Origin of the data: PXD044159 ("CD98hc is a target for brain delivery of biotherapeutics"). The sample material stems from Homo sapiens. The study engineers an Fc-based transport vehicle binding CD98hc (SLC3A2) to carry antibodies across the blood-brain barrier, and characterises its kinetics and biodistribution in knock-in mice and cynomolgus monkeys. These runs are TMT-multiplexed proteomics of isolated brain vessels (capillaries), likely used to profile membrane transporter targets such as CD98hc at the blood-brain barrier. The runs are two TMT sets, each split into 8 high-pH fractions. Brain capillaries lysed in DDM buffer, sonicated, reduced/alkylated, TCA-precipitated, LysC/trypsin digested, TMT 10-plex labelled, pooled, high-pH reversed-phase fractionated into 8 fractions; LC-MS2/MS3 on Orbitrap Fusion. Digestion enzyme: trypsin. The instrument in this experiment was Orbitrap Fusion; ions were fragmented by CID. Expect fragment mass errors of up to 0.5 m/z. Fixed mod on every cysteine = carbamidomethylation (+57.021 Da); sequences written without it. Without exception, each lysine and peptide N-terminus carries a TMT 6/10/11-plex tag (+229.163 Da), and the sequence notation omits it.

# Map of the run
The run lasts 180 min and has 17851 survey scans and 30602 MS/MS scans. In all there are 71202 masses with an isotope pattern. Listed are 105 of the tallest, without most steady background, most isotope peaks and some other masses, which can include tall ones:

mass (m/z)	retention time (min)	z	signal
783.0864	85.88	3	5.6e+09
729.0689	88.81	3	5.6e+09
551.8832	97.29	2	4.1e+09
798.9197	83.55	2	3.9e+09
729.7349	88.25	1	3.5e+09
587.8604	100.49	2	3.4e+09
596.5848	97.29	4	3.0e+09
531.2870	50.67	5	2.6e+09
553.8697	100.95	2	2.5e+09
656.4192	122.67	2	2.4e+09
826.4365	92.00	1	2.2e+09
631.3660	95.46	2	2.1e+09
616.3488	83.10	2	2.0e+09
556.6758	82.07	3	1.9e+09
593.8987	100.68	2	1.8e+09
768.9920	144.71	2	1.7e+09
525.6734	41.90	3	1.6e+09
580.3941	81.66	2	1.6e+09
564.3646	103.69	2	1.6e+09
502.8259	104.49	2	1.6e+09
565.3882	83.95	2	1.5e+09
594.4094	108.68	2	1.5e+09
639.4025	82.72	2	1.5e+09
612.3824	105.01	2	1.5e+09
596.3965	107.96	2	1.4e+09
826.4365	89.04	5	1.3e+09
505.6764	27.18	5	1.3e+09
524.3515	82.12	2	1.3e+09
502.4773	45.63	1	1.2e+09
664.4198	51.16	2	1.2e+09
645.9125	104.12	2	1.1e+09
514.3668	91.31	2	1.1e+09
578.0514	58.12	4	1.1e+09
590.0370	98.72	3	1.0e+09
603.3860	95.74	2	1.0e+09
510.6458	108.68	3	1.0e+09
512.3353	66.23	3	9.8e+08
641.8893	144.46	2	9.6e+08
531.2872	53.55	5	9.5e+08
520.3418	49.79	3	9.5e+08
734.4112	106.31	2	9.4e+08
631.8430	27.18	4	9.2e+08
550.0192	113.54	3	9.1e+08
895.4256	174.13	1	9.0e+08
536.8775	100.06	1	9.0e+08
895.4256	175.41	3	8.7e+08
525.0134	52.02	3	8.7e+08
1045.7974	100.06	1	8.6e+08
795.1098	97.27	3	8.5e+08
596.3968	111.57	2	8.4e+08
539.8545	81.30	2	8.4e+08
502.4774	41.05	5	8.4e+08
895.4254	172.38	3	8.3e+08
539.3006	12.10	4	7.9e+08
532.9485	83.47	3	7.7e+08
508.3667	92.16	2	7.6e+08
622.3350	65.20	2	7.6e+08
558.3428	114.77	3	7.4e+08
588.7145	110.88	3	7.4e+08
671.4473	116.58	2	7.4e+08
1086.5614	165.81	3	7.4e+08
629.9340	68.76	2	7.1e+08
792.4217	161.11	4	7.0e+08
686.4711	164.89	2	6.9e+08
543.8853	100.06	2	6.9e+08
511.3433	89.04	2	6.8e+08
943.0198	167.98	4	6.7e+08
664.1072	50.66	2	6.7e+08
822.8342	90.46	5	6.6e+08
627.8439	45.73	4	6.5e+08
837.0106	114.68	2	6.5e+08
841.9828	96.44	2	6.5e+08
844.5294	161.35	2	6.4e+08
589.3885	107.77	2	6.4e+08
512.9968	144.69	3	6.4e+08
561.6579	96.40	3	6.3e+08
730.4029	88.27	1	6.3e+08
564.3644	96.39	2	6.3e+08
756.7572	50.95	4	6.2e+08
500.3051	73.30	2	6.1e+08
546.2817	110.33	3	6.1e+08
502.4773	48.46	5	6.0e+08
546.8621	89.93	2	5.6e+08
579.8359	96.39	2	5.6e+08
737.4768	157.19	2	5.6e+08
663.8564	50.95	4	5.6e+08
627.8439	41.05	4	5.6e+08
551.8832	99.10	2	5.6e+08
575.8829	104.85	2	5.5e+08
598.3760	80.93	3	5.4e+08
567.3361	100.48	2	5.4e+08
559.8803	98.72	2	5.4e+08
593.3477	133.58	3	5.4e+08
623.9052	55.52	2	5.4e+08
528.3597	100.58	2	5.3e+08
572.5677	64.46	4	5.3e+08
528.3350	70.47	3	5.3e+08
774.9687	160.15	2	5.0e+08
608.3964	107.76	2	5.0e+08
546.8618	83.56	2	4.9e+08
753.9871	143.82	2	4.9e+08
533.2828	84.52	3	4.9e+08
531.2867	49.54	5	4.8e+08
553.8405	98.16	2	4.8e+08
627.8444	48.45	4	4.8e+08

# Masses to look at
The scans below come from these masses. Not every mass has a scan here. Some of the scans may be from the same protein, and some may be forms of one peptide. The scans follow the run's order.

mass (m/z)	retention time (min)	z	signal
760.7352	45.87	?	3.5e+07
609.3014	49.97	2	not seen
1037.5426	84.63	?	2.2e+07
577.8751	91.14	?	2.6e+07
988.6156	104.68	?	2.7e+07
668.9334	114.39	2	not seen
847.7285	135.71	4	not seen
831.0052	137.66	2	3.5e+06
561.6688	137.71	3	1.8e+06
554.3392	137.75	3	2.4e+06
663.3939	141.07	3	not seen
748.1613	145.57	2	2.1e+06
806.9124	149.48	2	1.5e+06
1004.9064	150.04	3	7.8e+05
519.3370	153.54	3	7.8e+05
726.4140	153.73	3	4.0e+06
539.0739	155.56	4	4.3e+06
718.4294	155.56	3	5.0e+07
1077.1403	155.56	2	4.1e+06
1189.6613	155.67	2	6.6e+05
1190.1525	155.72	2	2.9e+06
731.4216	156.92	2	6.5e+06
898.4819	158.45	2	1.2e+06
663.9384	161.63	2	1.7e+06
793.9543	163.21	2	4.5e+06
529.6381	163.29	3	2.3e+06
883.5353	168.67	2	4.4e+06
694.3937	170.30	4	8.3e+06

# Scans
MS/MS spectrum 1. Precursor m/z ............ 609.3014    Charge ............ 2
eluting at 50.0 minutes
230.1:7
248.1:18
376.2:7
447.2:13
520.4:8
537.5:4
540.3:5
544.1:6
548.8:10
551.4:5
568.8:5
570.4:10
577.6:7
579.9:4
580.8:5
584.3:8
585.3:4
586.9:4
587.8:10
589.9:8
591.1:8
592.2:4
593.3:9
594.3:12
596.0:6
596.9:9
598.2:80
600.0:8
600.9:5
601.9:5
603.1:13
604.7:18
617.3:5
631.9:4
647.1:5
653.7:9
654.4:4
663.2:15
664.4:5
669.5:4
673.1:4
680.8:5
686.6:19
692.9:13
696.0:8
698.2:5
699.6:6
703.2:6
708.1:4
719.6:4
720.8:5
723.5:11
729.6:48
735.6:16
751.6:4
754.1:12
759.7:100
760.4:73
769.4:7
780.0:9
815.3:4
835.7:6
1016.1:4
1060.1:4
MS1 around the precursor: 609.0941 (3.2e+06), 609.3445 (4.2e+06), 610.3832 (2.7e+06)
Candidates: unassigned

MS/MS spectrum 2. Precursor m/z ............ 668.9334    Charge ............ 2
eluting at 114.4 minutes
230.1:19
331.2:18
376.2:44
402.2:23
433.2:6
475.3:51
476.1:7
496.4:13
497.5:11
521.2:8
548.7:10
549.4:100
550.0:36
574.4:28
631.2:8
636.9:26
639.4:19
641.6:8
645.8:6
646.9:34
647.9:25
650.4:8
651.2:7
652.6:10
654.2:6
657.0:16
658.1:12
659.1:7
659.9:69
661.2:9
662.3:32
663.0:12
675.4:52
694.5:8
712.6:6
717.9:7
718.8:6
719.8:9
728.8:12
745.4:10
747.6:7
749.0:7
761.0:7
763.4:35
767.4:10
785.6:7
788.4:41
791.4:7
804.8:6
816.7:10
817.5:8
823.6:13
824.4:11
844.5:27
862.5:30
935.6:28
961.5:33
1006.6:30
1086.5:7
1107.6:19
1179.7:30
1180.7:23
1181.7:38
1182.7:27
Candidates:
1. TAFLTVVK, secure, 99%
Peak annotations: 549.4 = b3, 659.9 = parent-H2O^2, 675.4 = y4, 475.3 = y2, 376.2 = y1, 788.4 = y5, 763.4 = b5, 961.5 = b7, 662.3 = b4, 1006.6 = y7, 862.5 = b6, 574.4 = y3, 935.6 = y6, 844.5 = b6-H2O, 402.2 = b2, 331.2 = b1, 745.4 = b5-H2O, 521.2 = a3, 476.1 = y2 13C

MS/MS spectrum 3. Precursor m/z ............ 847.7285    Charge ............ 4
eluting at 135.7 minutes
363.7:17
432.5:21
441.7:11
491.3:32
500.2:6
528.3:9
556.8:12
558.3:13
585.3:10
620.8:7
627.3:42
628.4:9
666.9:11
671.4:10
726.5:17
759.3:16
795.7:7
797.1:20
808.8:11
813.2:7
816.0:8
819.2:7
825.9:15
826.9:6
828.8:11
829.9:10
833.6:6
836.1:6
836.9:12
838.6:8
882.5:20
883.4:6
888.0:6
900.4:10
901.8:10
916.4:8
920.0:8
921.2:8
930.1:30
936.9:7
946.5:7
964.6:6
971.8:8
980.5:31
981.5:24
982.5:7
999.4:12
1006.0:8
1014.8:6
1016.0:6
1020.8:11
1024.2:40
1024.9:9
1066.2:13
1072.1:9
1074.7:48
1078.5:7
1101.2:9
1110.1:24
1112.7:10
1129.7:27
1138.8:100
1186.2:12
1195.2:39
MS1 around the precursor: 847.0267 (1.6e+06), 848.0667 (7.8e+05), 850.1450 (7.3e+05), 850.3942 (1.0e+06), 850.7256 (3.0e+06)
Candidates:
1. VAGAVVSSVLGATSTGEGPGEVTIRPLRPPQR, secure, 99%
Peak annotations: 1138.8 = y22^2, 1074.7 = y20^2, 627.3 = b5, 1024.2 = y19^2, 1195.2 = y23^2, 980.5 = y18^2, 930.1 = y17^2, 1129.7 = y22-H2O^2, 1110.1 = y21^2, 726.5 = b6, 1186.2 = y23-H2O^2, 836.9 = y15^2, 999.4 = b9, 1020.8 = y31^3, 666.9 = y11^2, 900.4 = b8, 1112.7 = b10, 901.8 = y16^2, 628.4 = b5 13C, 528.3 = b4, 1072.1 = b31^3, 1101.2 = y21-H2O^2

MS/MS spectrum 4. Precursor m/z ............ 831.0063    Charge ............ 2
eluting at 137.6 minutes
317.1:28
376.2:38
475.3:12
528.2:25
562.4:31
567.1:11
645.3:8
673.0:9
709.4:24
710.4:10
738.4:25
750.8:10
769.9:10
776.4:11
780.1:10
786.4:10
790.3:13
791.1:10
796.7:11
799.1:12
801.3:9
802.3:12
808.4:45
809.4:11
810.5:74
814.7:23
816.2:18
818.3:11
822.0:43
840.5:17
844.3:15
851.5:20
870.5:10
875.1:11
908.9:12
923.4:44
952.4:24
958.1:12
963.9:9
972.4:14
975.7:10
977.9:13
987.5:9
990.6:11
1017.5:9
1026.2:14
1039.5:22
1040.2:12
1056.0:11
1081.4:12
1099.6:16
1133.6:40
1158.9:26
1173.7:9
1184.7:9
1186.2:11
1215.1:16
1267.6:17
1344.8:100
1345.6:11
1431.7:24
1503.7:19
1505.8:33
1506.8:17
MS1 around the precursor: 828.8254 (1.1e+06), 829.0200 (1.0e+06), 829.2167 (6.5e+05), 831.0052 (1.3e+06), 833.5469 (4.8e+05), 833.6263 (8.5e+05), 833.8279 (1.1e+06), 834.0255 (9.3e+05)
Candidates:
1. SPNPLLTFSVK, secure, 99%
Peak annotations: 1344.8 = y10, 810.5 = y5, 923.4 = y6, 822.0 = parent-H2O^2, 1133.6 = y8, 376.2 = y1, 562.4 = y3, 317.1 = b1, 738.4 = b5, 528.2 = b3, 952.4 = b7, 709.4 = y4, 851.5 = b6, 1267.6 = b10-H2O, 1099.6 = b8, 475.3 = y2, 1345.6 = y10 13C, 710.4 = y4 13C, 673.0 = y10^2

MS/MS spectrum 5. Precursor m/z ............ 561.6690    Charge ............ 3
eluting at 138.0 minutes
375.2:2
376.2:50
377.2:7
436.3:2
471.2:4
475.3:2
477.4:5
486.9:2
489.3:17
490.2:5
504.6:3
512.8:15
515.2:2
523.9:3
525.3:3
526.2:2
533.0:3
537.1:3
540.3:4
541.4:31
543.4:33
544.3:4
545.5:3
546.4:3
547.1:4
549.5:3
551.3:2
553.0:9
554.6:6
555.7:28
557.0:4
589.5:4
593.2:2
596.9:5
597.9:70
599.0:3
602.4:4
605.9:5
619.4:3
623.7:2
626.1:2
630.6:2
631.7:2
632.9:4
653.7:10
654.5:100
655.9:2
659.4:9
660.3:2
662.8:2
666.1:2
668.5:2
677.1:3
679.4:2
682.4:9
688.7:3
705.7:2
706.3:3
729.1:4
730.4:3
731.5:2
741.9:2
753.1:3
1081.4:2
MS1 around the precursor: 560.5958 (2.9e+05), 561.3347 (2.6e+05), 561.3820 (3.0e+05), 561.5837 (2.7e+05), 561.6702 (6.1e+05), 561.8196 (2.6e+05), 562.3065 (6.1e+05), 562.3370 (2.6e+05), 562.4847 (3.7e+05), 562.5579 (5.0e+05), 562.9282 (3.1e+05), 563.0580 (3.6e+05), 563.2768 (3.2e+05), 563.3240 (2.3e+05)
Candidates:
1. FSM[Oxidation]GSVVAGLLK, secure, 99%
Peak annotations: 654.5 = b11^2, 597.9 = b10^2, 376.2 = y1, 541.4 = b9^2, 555.7 = parent-H2O^3, 489.3 = y2, 512.8 = b8^2, 653.7 = y11^2, 659.4 = y4, 490.2 = y2 13C, 602.4 = y3, 730.4 = y5, 660.3 = y4 13C, 1081.4 = b9, 436.3 = a2

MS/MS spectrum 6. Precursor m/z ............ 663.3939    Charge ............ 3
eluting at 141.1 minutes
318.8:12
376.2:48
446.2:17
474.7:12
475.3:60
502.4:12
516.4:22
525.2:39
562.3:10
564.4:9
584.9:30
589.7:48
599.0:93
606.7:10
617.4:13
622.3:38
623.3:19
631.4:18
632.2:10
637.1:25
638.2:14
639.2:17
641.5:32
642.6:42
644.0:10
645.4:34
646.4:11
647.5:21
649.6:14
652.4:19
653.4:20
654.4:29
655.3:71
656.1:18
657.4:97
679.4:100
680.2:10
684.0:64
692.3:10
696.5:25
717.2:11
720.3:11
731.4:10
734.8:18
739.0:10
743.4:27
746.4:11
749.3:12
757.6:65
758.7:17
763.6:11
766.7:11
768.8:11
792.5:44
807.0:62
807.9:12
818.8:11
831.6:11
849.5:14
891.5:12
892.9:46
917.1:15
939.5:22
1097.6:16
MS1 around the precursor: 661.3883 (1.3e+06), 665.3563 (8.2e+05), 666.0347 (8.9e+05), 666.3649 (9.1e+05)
Candidates:
1. LNLSPHGTFLGFVK, secure, 99%
Peak annotations: 679.4 = y4, 657.4 = b4, 599.0 = b9^2, 655.3 = b10^2, 757.6 = b12^2, 684.0 = b11^2, 807.0 = b13^2, 475.3 = y2, 376.2 = y1, 792.5 = y5, 525.2 = b8^2, 622.3 = y3, 939.5 = y6, 516.4 = b8-H2O^2, 623.3 = y3 13C, 1097.6 = y8, 891.5 = b6, 474.7 = b7^2, 766.7 = y12^2, 680.2 = y4 13C

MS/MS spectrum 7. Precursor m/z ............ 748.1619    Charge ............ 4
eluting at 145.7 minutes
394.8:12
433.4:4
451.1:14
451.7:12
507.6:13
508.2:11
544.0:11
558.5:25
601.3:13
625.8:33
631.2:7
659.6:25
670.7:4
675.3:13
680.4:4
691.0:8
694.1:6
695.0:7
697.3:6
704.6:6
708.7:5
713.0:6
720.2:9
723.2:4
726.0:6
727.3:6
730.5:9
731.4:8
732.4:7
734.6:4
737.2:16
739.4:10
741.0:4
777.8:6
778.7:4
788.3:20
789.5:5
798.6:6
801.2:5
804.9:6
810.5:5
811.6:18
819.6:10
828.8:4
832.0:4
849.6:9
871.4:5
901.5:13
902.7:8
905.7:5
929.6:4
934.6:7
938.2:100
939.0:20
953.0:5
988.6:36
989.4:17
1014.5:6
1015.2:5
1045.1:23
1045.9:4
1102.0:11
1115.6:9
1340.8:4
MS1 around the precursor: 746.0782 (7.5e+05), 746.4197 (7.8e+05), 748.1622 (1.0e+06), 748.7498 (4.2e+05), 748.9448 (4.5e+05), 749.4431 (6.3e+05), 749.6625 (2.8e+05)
Candidates:
1. VSQMLILTPFQGQGHGAQLLETVHR, probable, 90%
Peak annotations: 938.2 = y17^2, 988.6 = y18^2, 625.8 = y17^3, 659.6 = y12^2 or y18^3, 1045.1 = y19^2, 788.3 = b5, 675.3 = b4, 901.5 = b6, 394.8 = b5^2, 1102.0 = y20^2, 1115.6 = b8, 1014.5 = b7, 789.5 = b5 13C, 723.2 = y13^2

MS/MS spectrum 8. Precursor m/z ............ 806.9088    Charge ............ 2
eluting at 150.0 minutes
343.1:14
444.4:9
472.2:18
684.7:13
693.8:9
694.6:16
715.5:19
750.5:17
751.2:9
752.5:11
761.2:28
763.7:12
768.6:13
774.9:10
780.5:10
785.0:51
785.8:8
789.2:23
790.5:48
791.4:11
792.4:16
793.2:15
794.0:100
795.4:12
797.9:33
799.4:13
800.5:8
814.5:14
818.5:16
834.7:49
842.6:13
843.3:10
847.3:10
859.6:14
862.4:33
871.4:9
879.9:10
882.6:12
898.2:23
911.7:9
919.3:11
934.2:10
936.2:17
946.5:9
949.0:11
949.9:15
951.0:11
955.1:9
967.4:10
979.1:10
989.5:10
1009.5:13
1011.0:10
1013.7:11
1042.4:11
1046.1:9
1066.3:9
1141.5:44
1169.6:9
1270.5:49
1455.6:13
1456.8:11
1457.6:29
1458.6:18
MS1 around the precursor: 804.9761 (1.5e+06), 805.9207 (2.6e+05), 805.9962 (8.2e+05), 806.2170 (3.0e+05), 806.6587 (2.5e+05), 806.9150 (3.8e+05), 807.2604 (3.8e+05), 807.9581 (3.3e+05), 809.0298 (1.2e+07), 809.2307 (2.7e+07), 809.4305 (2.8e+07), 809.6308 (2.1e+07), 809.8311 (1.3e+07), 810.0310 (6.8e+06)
Candidates:
1. LEGWFFCTPAR, secure, 99%
Peak annotations: 1270.5 = y10, 1141.5 = y9, 797.9 = parent-H2O^2, 862.4 = b5, 898.2 = y7, 472.2 = b2, 343.1 = y3 or b1, 1009.5 = b6, 444.4 = a2 or y4, 751.2 = y6, 1169.6 = b7

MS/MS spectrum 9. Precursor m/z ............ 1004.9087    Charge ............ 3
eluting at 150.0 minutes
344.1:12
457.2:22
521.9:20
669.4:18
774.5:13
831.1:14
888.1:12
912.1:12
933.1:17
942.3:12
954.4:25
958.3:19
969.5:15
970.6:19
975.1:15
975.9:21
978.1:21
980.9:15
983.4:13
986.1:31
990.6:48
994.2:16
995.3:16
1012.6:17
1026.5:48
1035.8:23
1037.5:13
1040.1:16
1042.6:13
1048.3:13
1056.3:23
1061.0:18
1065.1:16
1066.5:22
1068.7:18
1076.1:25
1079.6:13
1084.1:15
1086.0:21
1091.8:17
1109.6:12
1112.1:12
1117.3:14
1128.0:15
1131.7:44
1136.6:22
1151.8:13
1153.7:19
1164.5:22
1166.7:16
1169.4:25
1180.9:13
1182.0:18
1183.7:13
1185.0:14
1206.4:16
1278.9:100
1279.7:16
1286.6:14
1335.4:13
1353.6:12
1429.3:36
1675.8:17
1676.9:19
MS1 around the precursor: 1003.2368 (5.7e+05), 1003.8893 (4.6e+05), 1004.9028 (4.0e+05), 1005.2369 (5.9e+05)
Candidates:
1. NIPMKPPTPLLNTTSSLSGYPLGR, probable, 90%
Peak annotations: 1278.9 = y22^2, 986.1 = y19^2, 1076.1 = b16^2, 1164.5 = y20^2, 457.2 = b2, 521.9 = b5^2, 1676.9 = y16 13C, 669.4 = b8^2, 1675.8 = y16, 1286.6 = b20^2, 831.1 = b11^2, 774.5 = b10^2, 1335.4 = y23^2, 1042.6 = b5, 888.1 = b12^2, 344.1 = b1

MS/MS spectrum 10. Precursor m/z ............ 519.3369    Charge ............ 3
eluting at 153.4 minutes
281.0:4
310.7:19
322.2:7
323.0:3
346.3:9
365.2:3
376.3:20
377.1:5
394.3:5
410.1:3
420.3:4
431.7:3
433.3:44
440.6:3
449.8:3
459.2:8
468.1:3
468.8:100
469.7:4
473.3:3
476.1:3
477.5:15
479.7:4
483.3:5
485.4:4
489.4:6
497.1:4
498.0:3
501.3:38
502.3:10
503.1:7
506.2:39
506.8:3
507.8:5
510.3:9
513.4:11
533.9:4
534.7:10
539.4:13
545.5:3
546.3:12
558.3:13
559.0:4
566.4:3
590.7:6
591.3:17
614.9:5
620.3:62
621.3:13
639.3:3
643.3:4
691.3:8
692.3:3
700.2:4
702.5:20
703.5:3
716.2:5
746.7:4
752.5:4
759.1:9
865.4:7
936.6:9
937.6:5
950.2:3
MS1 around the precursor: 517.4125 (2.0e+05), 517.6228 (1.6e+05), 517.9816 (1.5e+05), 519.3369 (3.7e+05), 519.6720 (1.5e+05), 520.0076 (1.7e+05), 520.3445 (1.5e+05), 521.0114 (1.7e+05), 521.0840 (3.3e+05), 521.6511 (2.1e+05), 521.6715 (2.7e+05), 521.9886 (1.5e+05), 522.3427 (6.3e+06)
Candidates:
1. APQLLIAPFK, probable, 95%
Peak annotations: 468.8 = b7^2, 620.3 = y3, 433.3 = b6^2, 506.2 = y2-NH3, 376.3 = y1, 310.7 = y3^2, 591.3 = b9^2, 513.4 = parent-H2O^3, 936.6 = b7, 346.3 = y4^2, 459.2 = y6^2, 691.3 = y4, 865.4 = b6, 377.1 = y1 13C, 937.6 = b7 13C, 752.5 = b5, 639.3 = b4, 692.3 = y4 13C

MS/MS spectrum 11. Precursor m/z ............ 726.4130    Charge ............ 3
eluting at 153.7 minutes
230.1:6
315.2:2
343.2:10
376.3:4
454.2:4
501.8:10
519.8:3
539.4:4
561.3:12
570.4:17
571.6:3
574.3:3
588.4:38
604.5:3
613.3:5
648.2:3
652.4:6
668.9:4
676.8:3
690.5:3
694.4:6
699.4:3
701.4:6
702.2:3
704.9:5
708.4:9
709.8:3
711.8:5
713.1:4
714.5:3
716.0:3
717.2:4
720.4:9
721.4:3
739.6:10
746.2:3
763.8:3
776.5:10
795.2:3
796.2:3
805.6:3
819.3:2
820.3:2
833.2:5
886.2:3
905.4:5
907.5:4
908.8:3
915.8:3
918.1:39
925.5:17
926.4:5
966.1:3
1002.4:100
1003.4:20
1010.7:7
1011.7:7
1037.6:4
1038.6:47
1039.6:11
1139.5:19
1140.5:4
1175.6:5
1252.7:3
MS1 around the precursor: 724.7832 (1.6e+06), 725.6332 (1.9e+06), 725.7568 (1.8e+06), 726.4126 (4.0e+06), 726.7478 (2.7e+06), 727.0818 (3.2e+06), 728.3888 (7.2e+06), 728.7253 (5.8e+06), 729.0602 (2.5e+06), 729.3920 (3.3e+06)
Candidates:
1. IPVLSWIHPESQATITR, secure, 99%
Peak annotations: 1002.4 = y9, 1038.6 = b7, 918.1 = y16^2, 588.4 = b8^2, 1003.4 = y9 13C, 1139.5 = y10, 925.5 = b6, 570.4 = y10^2, 561.3 = y5, 1039.6 = b7 13C, 776.5 = y7, 343.2 = b1, 739.6 = b5, 501.8 = y9^2, 652.4 = b4, 701.4 = b10^2, 1175.6 = b8, 905.4 = y8, 926.4 = b6 13C, 1140.5 = y10 13C, 907.5 = b6-H2O, 539.4 = b3, 1252.7 = y11, 315.2 = a1

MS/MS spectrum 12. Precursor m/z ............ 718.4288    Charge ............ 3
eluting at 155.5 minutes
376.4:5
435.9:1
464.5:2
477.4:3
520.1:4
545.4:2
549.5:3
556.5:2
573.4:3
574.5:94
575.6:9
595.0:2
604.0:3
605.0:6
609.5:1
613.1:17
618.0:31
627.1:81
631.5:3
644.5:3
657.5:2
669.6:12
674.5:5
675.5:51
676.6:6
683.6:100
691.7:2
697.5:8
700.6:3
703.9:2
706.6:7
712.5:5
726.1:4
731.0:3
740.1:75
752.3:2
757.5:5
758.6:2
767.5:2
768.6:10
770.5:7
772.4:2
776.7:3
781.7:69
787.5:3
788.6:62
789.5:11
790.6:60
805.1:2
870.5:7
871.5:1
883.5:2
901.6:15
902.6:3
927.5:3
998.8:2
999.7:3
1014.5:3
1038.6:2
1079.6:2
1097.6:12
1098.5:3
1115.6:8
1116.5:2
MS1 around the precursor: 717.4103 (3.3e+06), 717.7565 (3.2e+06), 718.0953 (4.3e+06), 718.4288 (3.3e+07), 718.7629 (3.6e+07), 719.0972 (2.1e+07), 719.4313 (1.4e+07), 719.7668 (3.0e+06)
Candidates:
1. WEVLIGSTHILTPTK, secure, 99%
Peak annotations: 683.6 = b10^2, 574.5 = y3, 627.1 = b9^2, 740.1 = b11^2, 781.7 = b12-H2O^2, 788.6 = y5, 790.6 = b12^2, 675.5 = y4, 618.0 = b9-H2O^2, 901.6 = y6, 1097.6 = b8-H2O, 789.5 = y5 13C, 575.6 = y3 13C, 1115.6 = b8, 770.5 = y5-H2O, 870.5 = b5, 676.6 = y4 13C, 757.5 = b4, 376.4 = y1, 520.1 = y7^2, 1014.5 = b7, 902.6 = y6 13C, 927.5 = b6, 477.4 = y2, 1098.5 = b8-H2O 13C, 644.5 = b3, 545.4 = b2, 1116.5 = b8 13C, 883.5 = y6-H2O, 758.6 = b4 13C, 871.5 = b5 13C

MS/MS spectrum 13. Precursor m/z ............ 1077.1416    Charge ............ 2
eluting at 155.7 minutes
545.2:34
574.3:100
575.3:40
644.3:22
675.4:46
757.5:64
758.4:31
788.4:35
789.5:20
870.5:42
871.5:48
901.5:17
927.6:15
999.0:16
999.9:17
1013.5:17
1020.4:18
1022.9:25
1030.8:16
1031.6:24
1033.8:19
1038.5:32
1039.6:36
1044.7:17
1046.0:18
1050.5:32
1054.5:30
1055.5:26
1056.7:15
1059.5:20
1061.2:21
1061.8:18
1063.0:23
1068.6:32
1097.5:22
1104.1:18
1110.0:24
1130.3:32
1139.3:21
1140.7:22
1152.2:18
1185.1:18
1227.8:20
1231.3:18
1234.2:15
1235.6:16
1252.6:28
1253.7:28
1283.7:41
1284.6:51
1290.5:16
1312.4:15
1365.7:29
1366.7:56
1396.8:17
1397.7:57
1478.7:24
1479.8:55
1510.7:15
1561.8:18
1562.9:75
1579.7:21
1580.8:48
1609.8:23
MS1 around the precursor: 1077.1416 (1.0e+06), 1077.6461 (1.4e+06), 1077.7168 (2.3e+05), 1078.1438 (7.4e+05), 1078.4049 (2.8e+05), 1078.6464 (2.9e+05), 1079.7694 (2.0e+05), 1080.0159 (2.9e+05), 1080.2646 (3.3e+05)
The same neutral mass as scan 12, at another charge and at about the same time. Shared peaks include scan 12's b3, b4, b5, b6, y3, y4, y5 and y6.
Candidates:
1. WEVLIGSTHILTPTK, secure, 99%
Peak annotations: 574.3 = y3, 757.5 = b4, 675.4 = y4, 870.5 = b5, 1283.7 = y10, 575.3 = y3 13C, 788.4 = y5, 545.2 = b2, 1068.6 = parent-H2O^2, 1038.5 = y7, 758.4 = b4 13C, 1365.7 = b10, 1252.6 = b9, 1253.7 = b9 13C, 1478.7 = b11, 644.3 = b3, 1097.5 = b8-H2O, 1579.7 = b12, 789.5 = y5 13C, 1561.8 = b12-H2O, 901.5 = y6, 1396.8 = y11, 927.6 = b6

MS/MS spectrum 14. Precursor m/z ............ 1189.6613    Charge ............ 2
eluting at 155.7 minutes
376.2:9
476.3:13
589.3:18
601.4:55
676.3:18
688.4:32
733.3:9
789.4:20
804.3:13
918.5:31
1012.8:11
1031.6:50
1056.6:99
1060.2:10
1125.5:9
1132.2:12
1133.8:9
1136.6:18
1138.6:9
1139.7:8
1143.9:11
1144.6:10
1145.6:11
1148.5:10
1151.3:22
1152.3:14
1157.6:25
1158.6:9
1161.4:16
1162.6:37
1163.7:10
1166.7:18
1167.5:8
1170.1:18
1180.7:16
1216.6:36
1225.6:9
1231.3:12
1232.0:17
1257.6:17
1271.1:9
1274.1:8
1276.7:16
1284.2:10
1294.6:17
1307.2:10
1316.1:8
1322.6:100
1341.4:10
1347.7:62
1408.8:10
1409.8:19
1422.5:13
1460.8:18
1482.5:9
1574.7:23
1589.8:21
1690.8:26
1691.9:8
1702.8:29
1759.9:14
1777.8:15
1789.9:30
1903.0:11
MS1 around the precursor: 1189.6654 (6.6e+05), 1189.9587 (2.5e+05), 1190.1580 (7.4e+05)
Candidates:
1. FVLSGANIMCPGLTSPGAK, probable, 90%
Peak annotations: 1322.6 = b10, 1056.6 = y9, 1347.7 = y11, 601.4 = y4, 1031.6 = b8, 1162.6 = b9, 1216.6 = y10, 688.4 = y5, 918.5 = b7, 1789.9 = y16, 1702.8 = y15, 1690.8 = b14, 1574.7 = y13, 1589.8 = b13, 789.4 = y6, 589.3 = b3, 1460.8 = y12, 676.3 = b4, 1180.7 = parent-H2O^2, 1777.8 = b15, 1759.9 = b15-H2O, 476.3 = b2, 1145.6 = b9-NH3, 1903.0 = y17, 1144.6 = b9-H2O, 1163.7 = b9 13C, 376.2 = y1, 733.3 = b5, 1691.9 = b14 13C

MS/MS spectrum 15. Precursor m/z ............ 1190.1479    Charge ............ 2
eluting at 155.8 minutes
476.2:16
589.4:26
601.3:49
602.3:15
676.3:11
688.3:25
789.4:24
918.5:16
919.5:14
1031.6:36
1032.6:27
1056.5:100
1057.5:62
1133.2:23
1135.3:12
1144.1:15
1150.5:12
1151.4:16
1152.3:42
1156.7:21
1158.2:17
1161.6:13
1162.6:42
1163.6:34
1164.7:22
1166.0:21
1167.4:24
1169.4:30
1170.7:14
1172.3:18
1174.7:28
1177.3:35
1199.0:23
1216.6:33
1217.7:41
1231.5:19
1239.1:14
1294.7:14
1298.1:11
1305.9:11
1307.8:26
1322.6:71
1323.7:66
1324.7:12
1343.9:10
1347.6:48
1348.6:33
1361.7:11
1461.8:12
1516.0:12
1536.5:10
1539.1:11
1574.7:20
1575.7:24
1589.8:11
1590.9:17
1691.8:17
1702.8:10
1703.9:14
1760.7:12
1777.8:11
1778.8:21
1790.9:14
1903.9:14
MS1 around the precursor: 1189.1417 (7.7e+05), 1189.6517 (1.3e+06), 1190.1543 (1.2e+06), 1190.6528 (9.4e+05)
Candidates: unidentified

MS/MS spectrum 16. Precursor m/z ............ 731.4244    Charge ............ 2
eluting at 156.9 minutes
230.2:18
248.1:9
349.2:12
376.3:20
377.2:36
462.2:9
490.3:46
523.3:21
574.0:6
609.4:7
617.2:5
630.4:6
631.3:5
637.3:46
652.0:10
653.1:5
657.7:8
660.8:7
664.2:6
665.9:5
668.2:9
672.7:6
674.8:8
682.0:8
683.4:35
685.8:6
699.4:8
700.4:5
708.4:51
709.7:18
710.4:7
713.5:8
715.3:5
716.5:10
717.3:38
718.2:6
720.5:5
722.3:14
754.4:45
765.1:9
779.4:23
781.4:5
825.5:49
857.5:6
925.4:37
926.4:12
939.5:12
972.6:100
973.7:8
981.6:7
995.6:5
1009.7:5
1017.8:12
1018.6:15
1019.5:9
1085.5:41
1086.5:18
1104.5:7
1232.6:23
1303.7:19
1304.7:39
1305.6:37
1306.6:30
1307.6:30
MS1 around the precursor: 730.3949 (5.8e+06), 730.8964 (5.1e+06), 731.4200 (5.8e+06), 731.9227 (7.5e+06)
Candidates:
1. FLFAACFK, secure, 99%
Peak annotations: 972.6 = y6, 708.4 = b4, 825.5 = y5, 637.3 = b3, 490.3 = b2, 754.4 = y4, 1085.5 = y7, 377.2 = b1, 683.4 = y3, 779.4 = b5, 523.3 = y2, 376.3 = y1, 722.3 = parent-H2O^2, 939.5 = b6, 349.2 = a1, 462.2 = a2, 973.7 = y6 13C, 609.4 = a3

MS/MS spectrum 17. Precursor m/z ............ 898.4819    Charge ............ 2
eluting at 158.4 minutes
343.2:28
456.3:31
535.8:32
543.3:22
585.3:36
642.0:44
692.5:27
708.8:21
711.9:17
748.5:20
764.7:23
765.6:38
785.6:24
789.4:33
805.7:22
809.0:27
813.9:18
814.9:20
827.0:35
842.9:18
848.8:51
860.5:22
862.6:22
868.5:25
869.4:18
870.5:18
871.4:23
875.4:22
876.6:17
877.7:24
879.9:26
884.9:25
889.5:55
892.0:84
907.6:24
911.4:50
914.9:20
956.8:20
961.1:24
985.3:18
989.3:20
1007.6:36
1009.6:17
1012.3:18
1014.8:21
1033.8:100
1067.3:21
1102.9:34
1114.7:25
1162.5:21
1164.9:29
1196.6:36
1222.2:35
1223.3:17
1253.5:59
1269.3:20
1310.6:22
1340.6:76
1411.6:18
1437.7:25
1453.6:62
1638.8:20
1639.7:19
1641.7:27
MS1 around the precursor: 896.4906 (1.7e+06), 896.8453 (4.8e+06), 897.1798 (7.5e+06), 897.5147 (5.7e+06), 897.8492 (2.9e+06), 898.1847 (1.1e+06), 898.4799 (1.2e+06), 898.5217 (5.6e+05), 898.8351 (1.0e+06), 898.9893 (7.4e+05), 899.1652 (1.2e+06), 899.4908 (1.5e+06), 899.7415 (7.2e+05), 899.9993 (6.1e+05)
Candidates: unidentified

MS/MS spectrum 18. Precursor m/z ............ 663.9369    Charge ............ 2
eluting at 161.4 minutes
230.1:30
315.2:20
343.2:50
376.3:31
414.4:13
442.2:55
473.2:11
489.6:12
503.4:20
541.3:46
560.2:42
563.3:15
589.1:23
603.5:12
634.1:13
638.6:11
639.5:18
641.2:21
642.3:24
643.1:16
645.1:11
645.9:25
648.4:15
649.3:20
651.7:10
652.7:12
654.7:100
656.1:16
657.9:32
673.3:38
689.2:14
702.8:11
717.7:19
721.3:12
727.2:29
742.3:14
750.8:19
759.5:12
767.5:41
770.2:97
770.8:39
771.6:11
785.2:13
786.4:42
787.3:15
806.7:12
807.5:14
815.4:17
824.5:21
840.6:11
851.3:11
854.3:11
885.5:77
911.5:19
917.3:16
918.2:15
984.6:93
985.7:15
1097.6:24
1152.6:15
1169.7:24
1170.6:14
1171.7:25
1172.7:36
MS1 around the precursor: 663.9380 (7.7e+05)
Candidates:
1. LVVLIGSLGAR, secure, 99%
Peak annotations: 654.7 = parent-H2O^2, 984.6 = y10, 885.5 = y9, 442.2 = b2, 343.2 = b1, 541.3 = b3, 560.2 = y6, 786.4 = y8, 767.5 = b5, 673.3 = y7, 824.5 = b6, 315.2 = a1, 911.5 = b7, 985.7 = y10 13C, 787.3 = y8 13C, 1152.6 = b10, 414.4 = a2

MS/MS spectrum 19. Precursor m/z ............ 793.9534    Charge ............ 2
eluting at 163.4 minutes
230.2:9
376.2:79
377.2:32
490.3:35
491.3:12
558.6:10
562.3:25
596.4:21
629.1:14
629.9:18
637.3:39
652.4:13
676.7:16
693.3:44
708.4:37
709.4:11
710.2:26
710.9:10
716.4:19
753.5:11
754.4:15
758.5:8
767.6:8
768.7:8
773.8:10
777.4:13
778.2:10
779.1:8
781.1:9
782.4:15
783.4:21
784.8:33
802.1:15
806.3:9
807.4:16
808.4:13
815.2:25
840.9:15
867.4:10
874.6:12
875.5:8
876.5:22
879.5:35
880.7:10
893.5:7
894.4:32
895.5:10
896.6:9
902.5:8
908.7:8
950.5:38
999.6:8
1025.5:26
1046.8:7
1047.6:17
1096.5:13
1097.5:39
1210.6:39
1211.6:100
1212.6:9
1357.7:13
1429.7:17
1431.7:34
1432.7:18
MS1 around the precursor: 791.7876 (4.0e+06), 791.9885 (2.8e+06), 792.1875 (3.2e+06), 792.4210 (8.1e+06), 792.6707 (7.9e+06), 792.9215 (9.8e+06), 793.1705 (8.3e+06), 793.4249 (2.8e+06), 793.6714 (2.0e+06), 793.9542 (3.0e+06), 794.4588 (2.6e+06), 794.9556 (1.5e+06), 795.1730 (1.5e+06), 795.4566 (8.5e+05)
Candidates:
1. FLFASVMADK, secure, 99%
Peak annotations: 1211.6 = b9, 376.2 = y1, 693.3 = y4, 637.3 = b3, 1097.5 = y8, 1210.6 = y9, 950.5 = y7, 708.4 = b4, 879.5 = y6, 490.3 = b2, 784.8 = parent-H2O^2, 894.4 = b6, 1025.5 = b7, 562.3 = y3, 876.5 = b6-H2O, 1096.5 = b8, 777.4 = b5-H2O, 491.3 = y2, 709.4 = b4 13C, 895.5 = b6 13C, 1212.6 = b9 13C

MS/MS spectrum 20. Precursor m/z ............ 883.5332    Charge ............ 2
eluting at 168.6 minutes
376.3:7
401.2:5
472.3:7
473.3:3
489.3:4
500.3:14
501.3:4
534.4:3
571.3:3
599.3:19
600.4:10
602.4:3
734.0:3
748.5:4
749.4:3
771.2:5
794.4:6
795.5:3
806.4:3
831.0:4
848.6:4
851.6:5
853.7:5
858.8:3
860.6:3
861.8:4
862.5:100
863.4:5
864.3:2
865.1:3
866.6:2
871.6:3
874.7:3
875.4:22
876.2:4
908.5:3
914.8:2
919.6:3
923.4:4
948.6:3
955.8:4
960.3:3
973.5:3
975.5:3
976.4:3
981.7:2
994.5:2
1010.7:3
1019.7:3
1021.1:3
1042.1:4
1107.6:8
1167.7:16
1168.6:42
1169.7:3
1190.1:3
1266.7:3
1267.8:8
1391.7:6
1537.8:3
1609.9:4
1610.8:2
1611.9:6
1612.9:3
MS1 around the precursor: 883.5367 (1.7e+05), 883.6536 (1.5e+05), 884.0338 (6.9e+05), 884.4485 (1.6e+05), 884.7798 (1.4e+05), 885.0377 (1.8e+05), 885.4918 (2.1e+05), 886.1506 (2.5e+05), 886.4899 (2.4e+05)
Candidates:
1. GGGVVPYLGTFLK, probable, 90%
Peak annotations: 875.4 = parent-NH3^2, 599.3 = b5, 1167.7 = y8, 500.3 = b4, 600.4 = b5 13C, 376.3 = y1, 794.4 = y5, 401.2 = b3, 501.3 = b4 13C, 489.3 = y2, 795.5 = y5 13C, 1266.7 = y9, 571.3 = a5

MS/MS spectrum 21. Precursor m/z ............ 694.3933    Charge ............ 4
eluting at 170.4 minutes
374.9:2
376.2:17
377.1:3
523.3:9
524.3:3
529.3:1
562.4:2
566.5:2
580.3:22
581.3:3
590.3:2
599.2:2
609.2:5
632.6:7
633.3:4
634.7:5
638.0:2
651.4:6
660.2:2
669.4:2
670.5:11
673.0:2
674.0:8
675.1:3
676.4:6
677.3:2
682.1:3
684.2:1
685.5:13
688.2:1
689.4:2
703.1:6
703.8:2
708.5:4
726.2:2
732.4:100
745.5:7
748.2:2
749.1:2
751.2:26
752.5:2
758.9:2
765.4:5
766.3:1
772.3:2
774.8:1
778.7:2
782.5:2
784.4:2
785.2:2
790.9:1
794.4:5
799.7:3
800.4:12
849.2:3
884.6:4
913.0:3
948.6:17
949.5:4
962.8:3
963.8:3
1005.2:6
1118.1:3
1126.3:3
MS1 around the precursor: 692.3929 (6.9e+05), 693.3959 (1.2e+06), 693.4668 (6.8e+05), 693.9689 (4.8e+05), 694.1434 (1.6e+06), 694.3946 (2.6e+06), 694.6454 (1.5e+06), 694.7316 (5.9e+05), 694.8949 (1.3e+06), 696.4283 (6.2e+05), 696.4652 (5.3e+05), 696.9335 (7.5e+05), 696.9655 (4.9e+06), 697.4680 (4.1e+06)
Candidates:
1. M[Oxidation]PPPLPTRVDFSLAGALNAGFK isolated at M+1, uncertain, 55%
2. MP[Oxidation]PPLPTRVDFSLAGALNAGFK isolated at M+1, outside chance, 10%
3. MPP[Oxidation]PLPTRVDFSLAGALNAGFK isolated at M+1, outside chance, 10%
4. MPPP[Oxidation]LPTRVDFSLAGALNAGFK isolated at M+1, outside chance, 10%
Peak annotations (best match): 732.4 = b19^3, 580.3 = y3, 376.2 = y1, 948.6 = y16^2 or b16^2, 523.3 = y2, 651.4 = y4, 1005.2 = b17^2, 765.4 = y5, 633.3 = y4-H2O, 884.6 = b14^2, 581.3 = y3 13C, 524.3 = y2 13C, 913.0 = b15^2, 766.3 = y5 13C

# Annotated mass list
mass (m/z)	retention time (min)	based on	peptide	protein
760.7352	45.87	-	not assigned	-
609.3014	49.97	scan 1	not assigned	-
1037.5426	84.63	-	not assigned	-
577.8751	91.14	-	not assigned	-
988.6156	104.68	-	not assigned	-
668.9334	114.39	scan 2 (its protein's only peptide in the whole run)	TAFLTVVK	CAMSAP2 (rests on one peptide)
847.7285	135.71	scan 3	VAGAVVSSVLGATSTGEGPGEVTIRPLRPPQR	RGL2
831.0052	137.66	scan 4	SPNPLLTFSVK	PHLDB2
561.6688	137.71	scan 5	FSM[Oxidation]GSVVAGLLK	ACAD9
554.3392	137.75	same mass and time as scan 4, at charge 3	SPNPLLTFSVK	PHLDB2
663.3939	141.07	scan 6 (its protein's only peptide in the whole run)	LNLSPHGTFLGFVK	TNFSF13 (or a close relative) (rests on one peptide)
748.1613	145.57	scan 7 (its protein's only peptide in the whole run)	VSQMLILTPFQGQGHGAQLLETVHR	HAT1 (rests on one peptide)
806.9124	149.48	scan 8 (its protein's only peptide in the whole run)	LEGWFFCTPAR	DEGS2 (rests on one peptide)
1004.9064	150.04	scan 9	NIPMKPPTPLLNTTSSLSGYPLGR	PHLDB2
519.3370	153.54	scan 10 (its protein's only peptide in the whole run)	APQLLIAPFK	P4HA2 (rests on one peptide)
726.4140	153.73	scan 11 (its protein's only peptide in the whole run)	IPVLSWIHPESQATITR	MTMR2 (rests on one peptide)
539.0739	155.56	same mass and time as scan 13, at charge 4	WEVLIGSTHILTPTK	a variant or close relative of STXBP1
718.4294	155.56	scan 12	WEVLIGSTHILTPTK	a variant or close relative of STXBP1
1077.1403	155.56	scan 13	WEVLIGSTHILTPTK	a variant or close relative of STXBP1
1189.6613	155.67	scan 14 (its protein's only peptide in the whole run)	FVLSGANIMCPGLTSPGAK	MCTS1 (or a close relative) (rests on one peptide)
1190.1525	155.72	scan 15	not assigned	-
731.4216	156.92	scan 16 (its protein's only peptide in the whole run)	FLFAACFK	LGI4 (rests on one peptide)
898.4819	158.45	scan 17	not assigned	-
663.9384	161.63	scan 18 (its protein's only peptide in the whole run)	LVVLIGSLGAR	MPP3 (rests on one peptide)
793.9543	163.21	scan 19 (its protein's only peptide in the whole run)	FLFASVMADK	SORT1 (rests on one peptide)
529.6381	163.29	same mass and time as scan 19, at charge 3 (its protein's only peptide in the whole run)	FLFASVMADK	SORT1 (rests on one peptide)
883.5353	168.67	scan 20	GGGVVPYLGTFLK	RGL2
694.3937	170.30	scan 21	M[Oxidation]PPPLPTRVDFSLAGALNAGFK isolated at M+1 (site uncertain)	GFAP

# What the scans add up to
- Scans 3 and 20: 2 peptides of Ral guanine nucleotide dissociation stimulator-like 2 (RGL2, O15211). These scans cover residues 297-328 and 425-437 of its 777 residues.
- Scans 4 and 9: 2 peptides of Pleckstrin homology-like domain family B member 2 (PHLDB2, Q86SQ0). These scans cover residues 102-125 and 1208-1218 of its 1253 residues.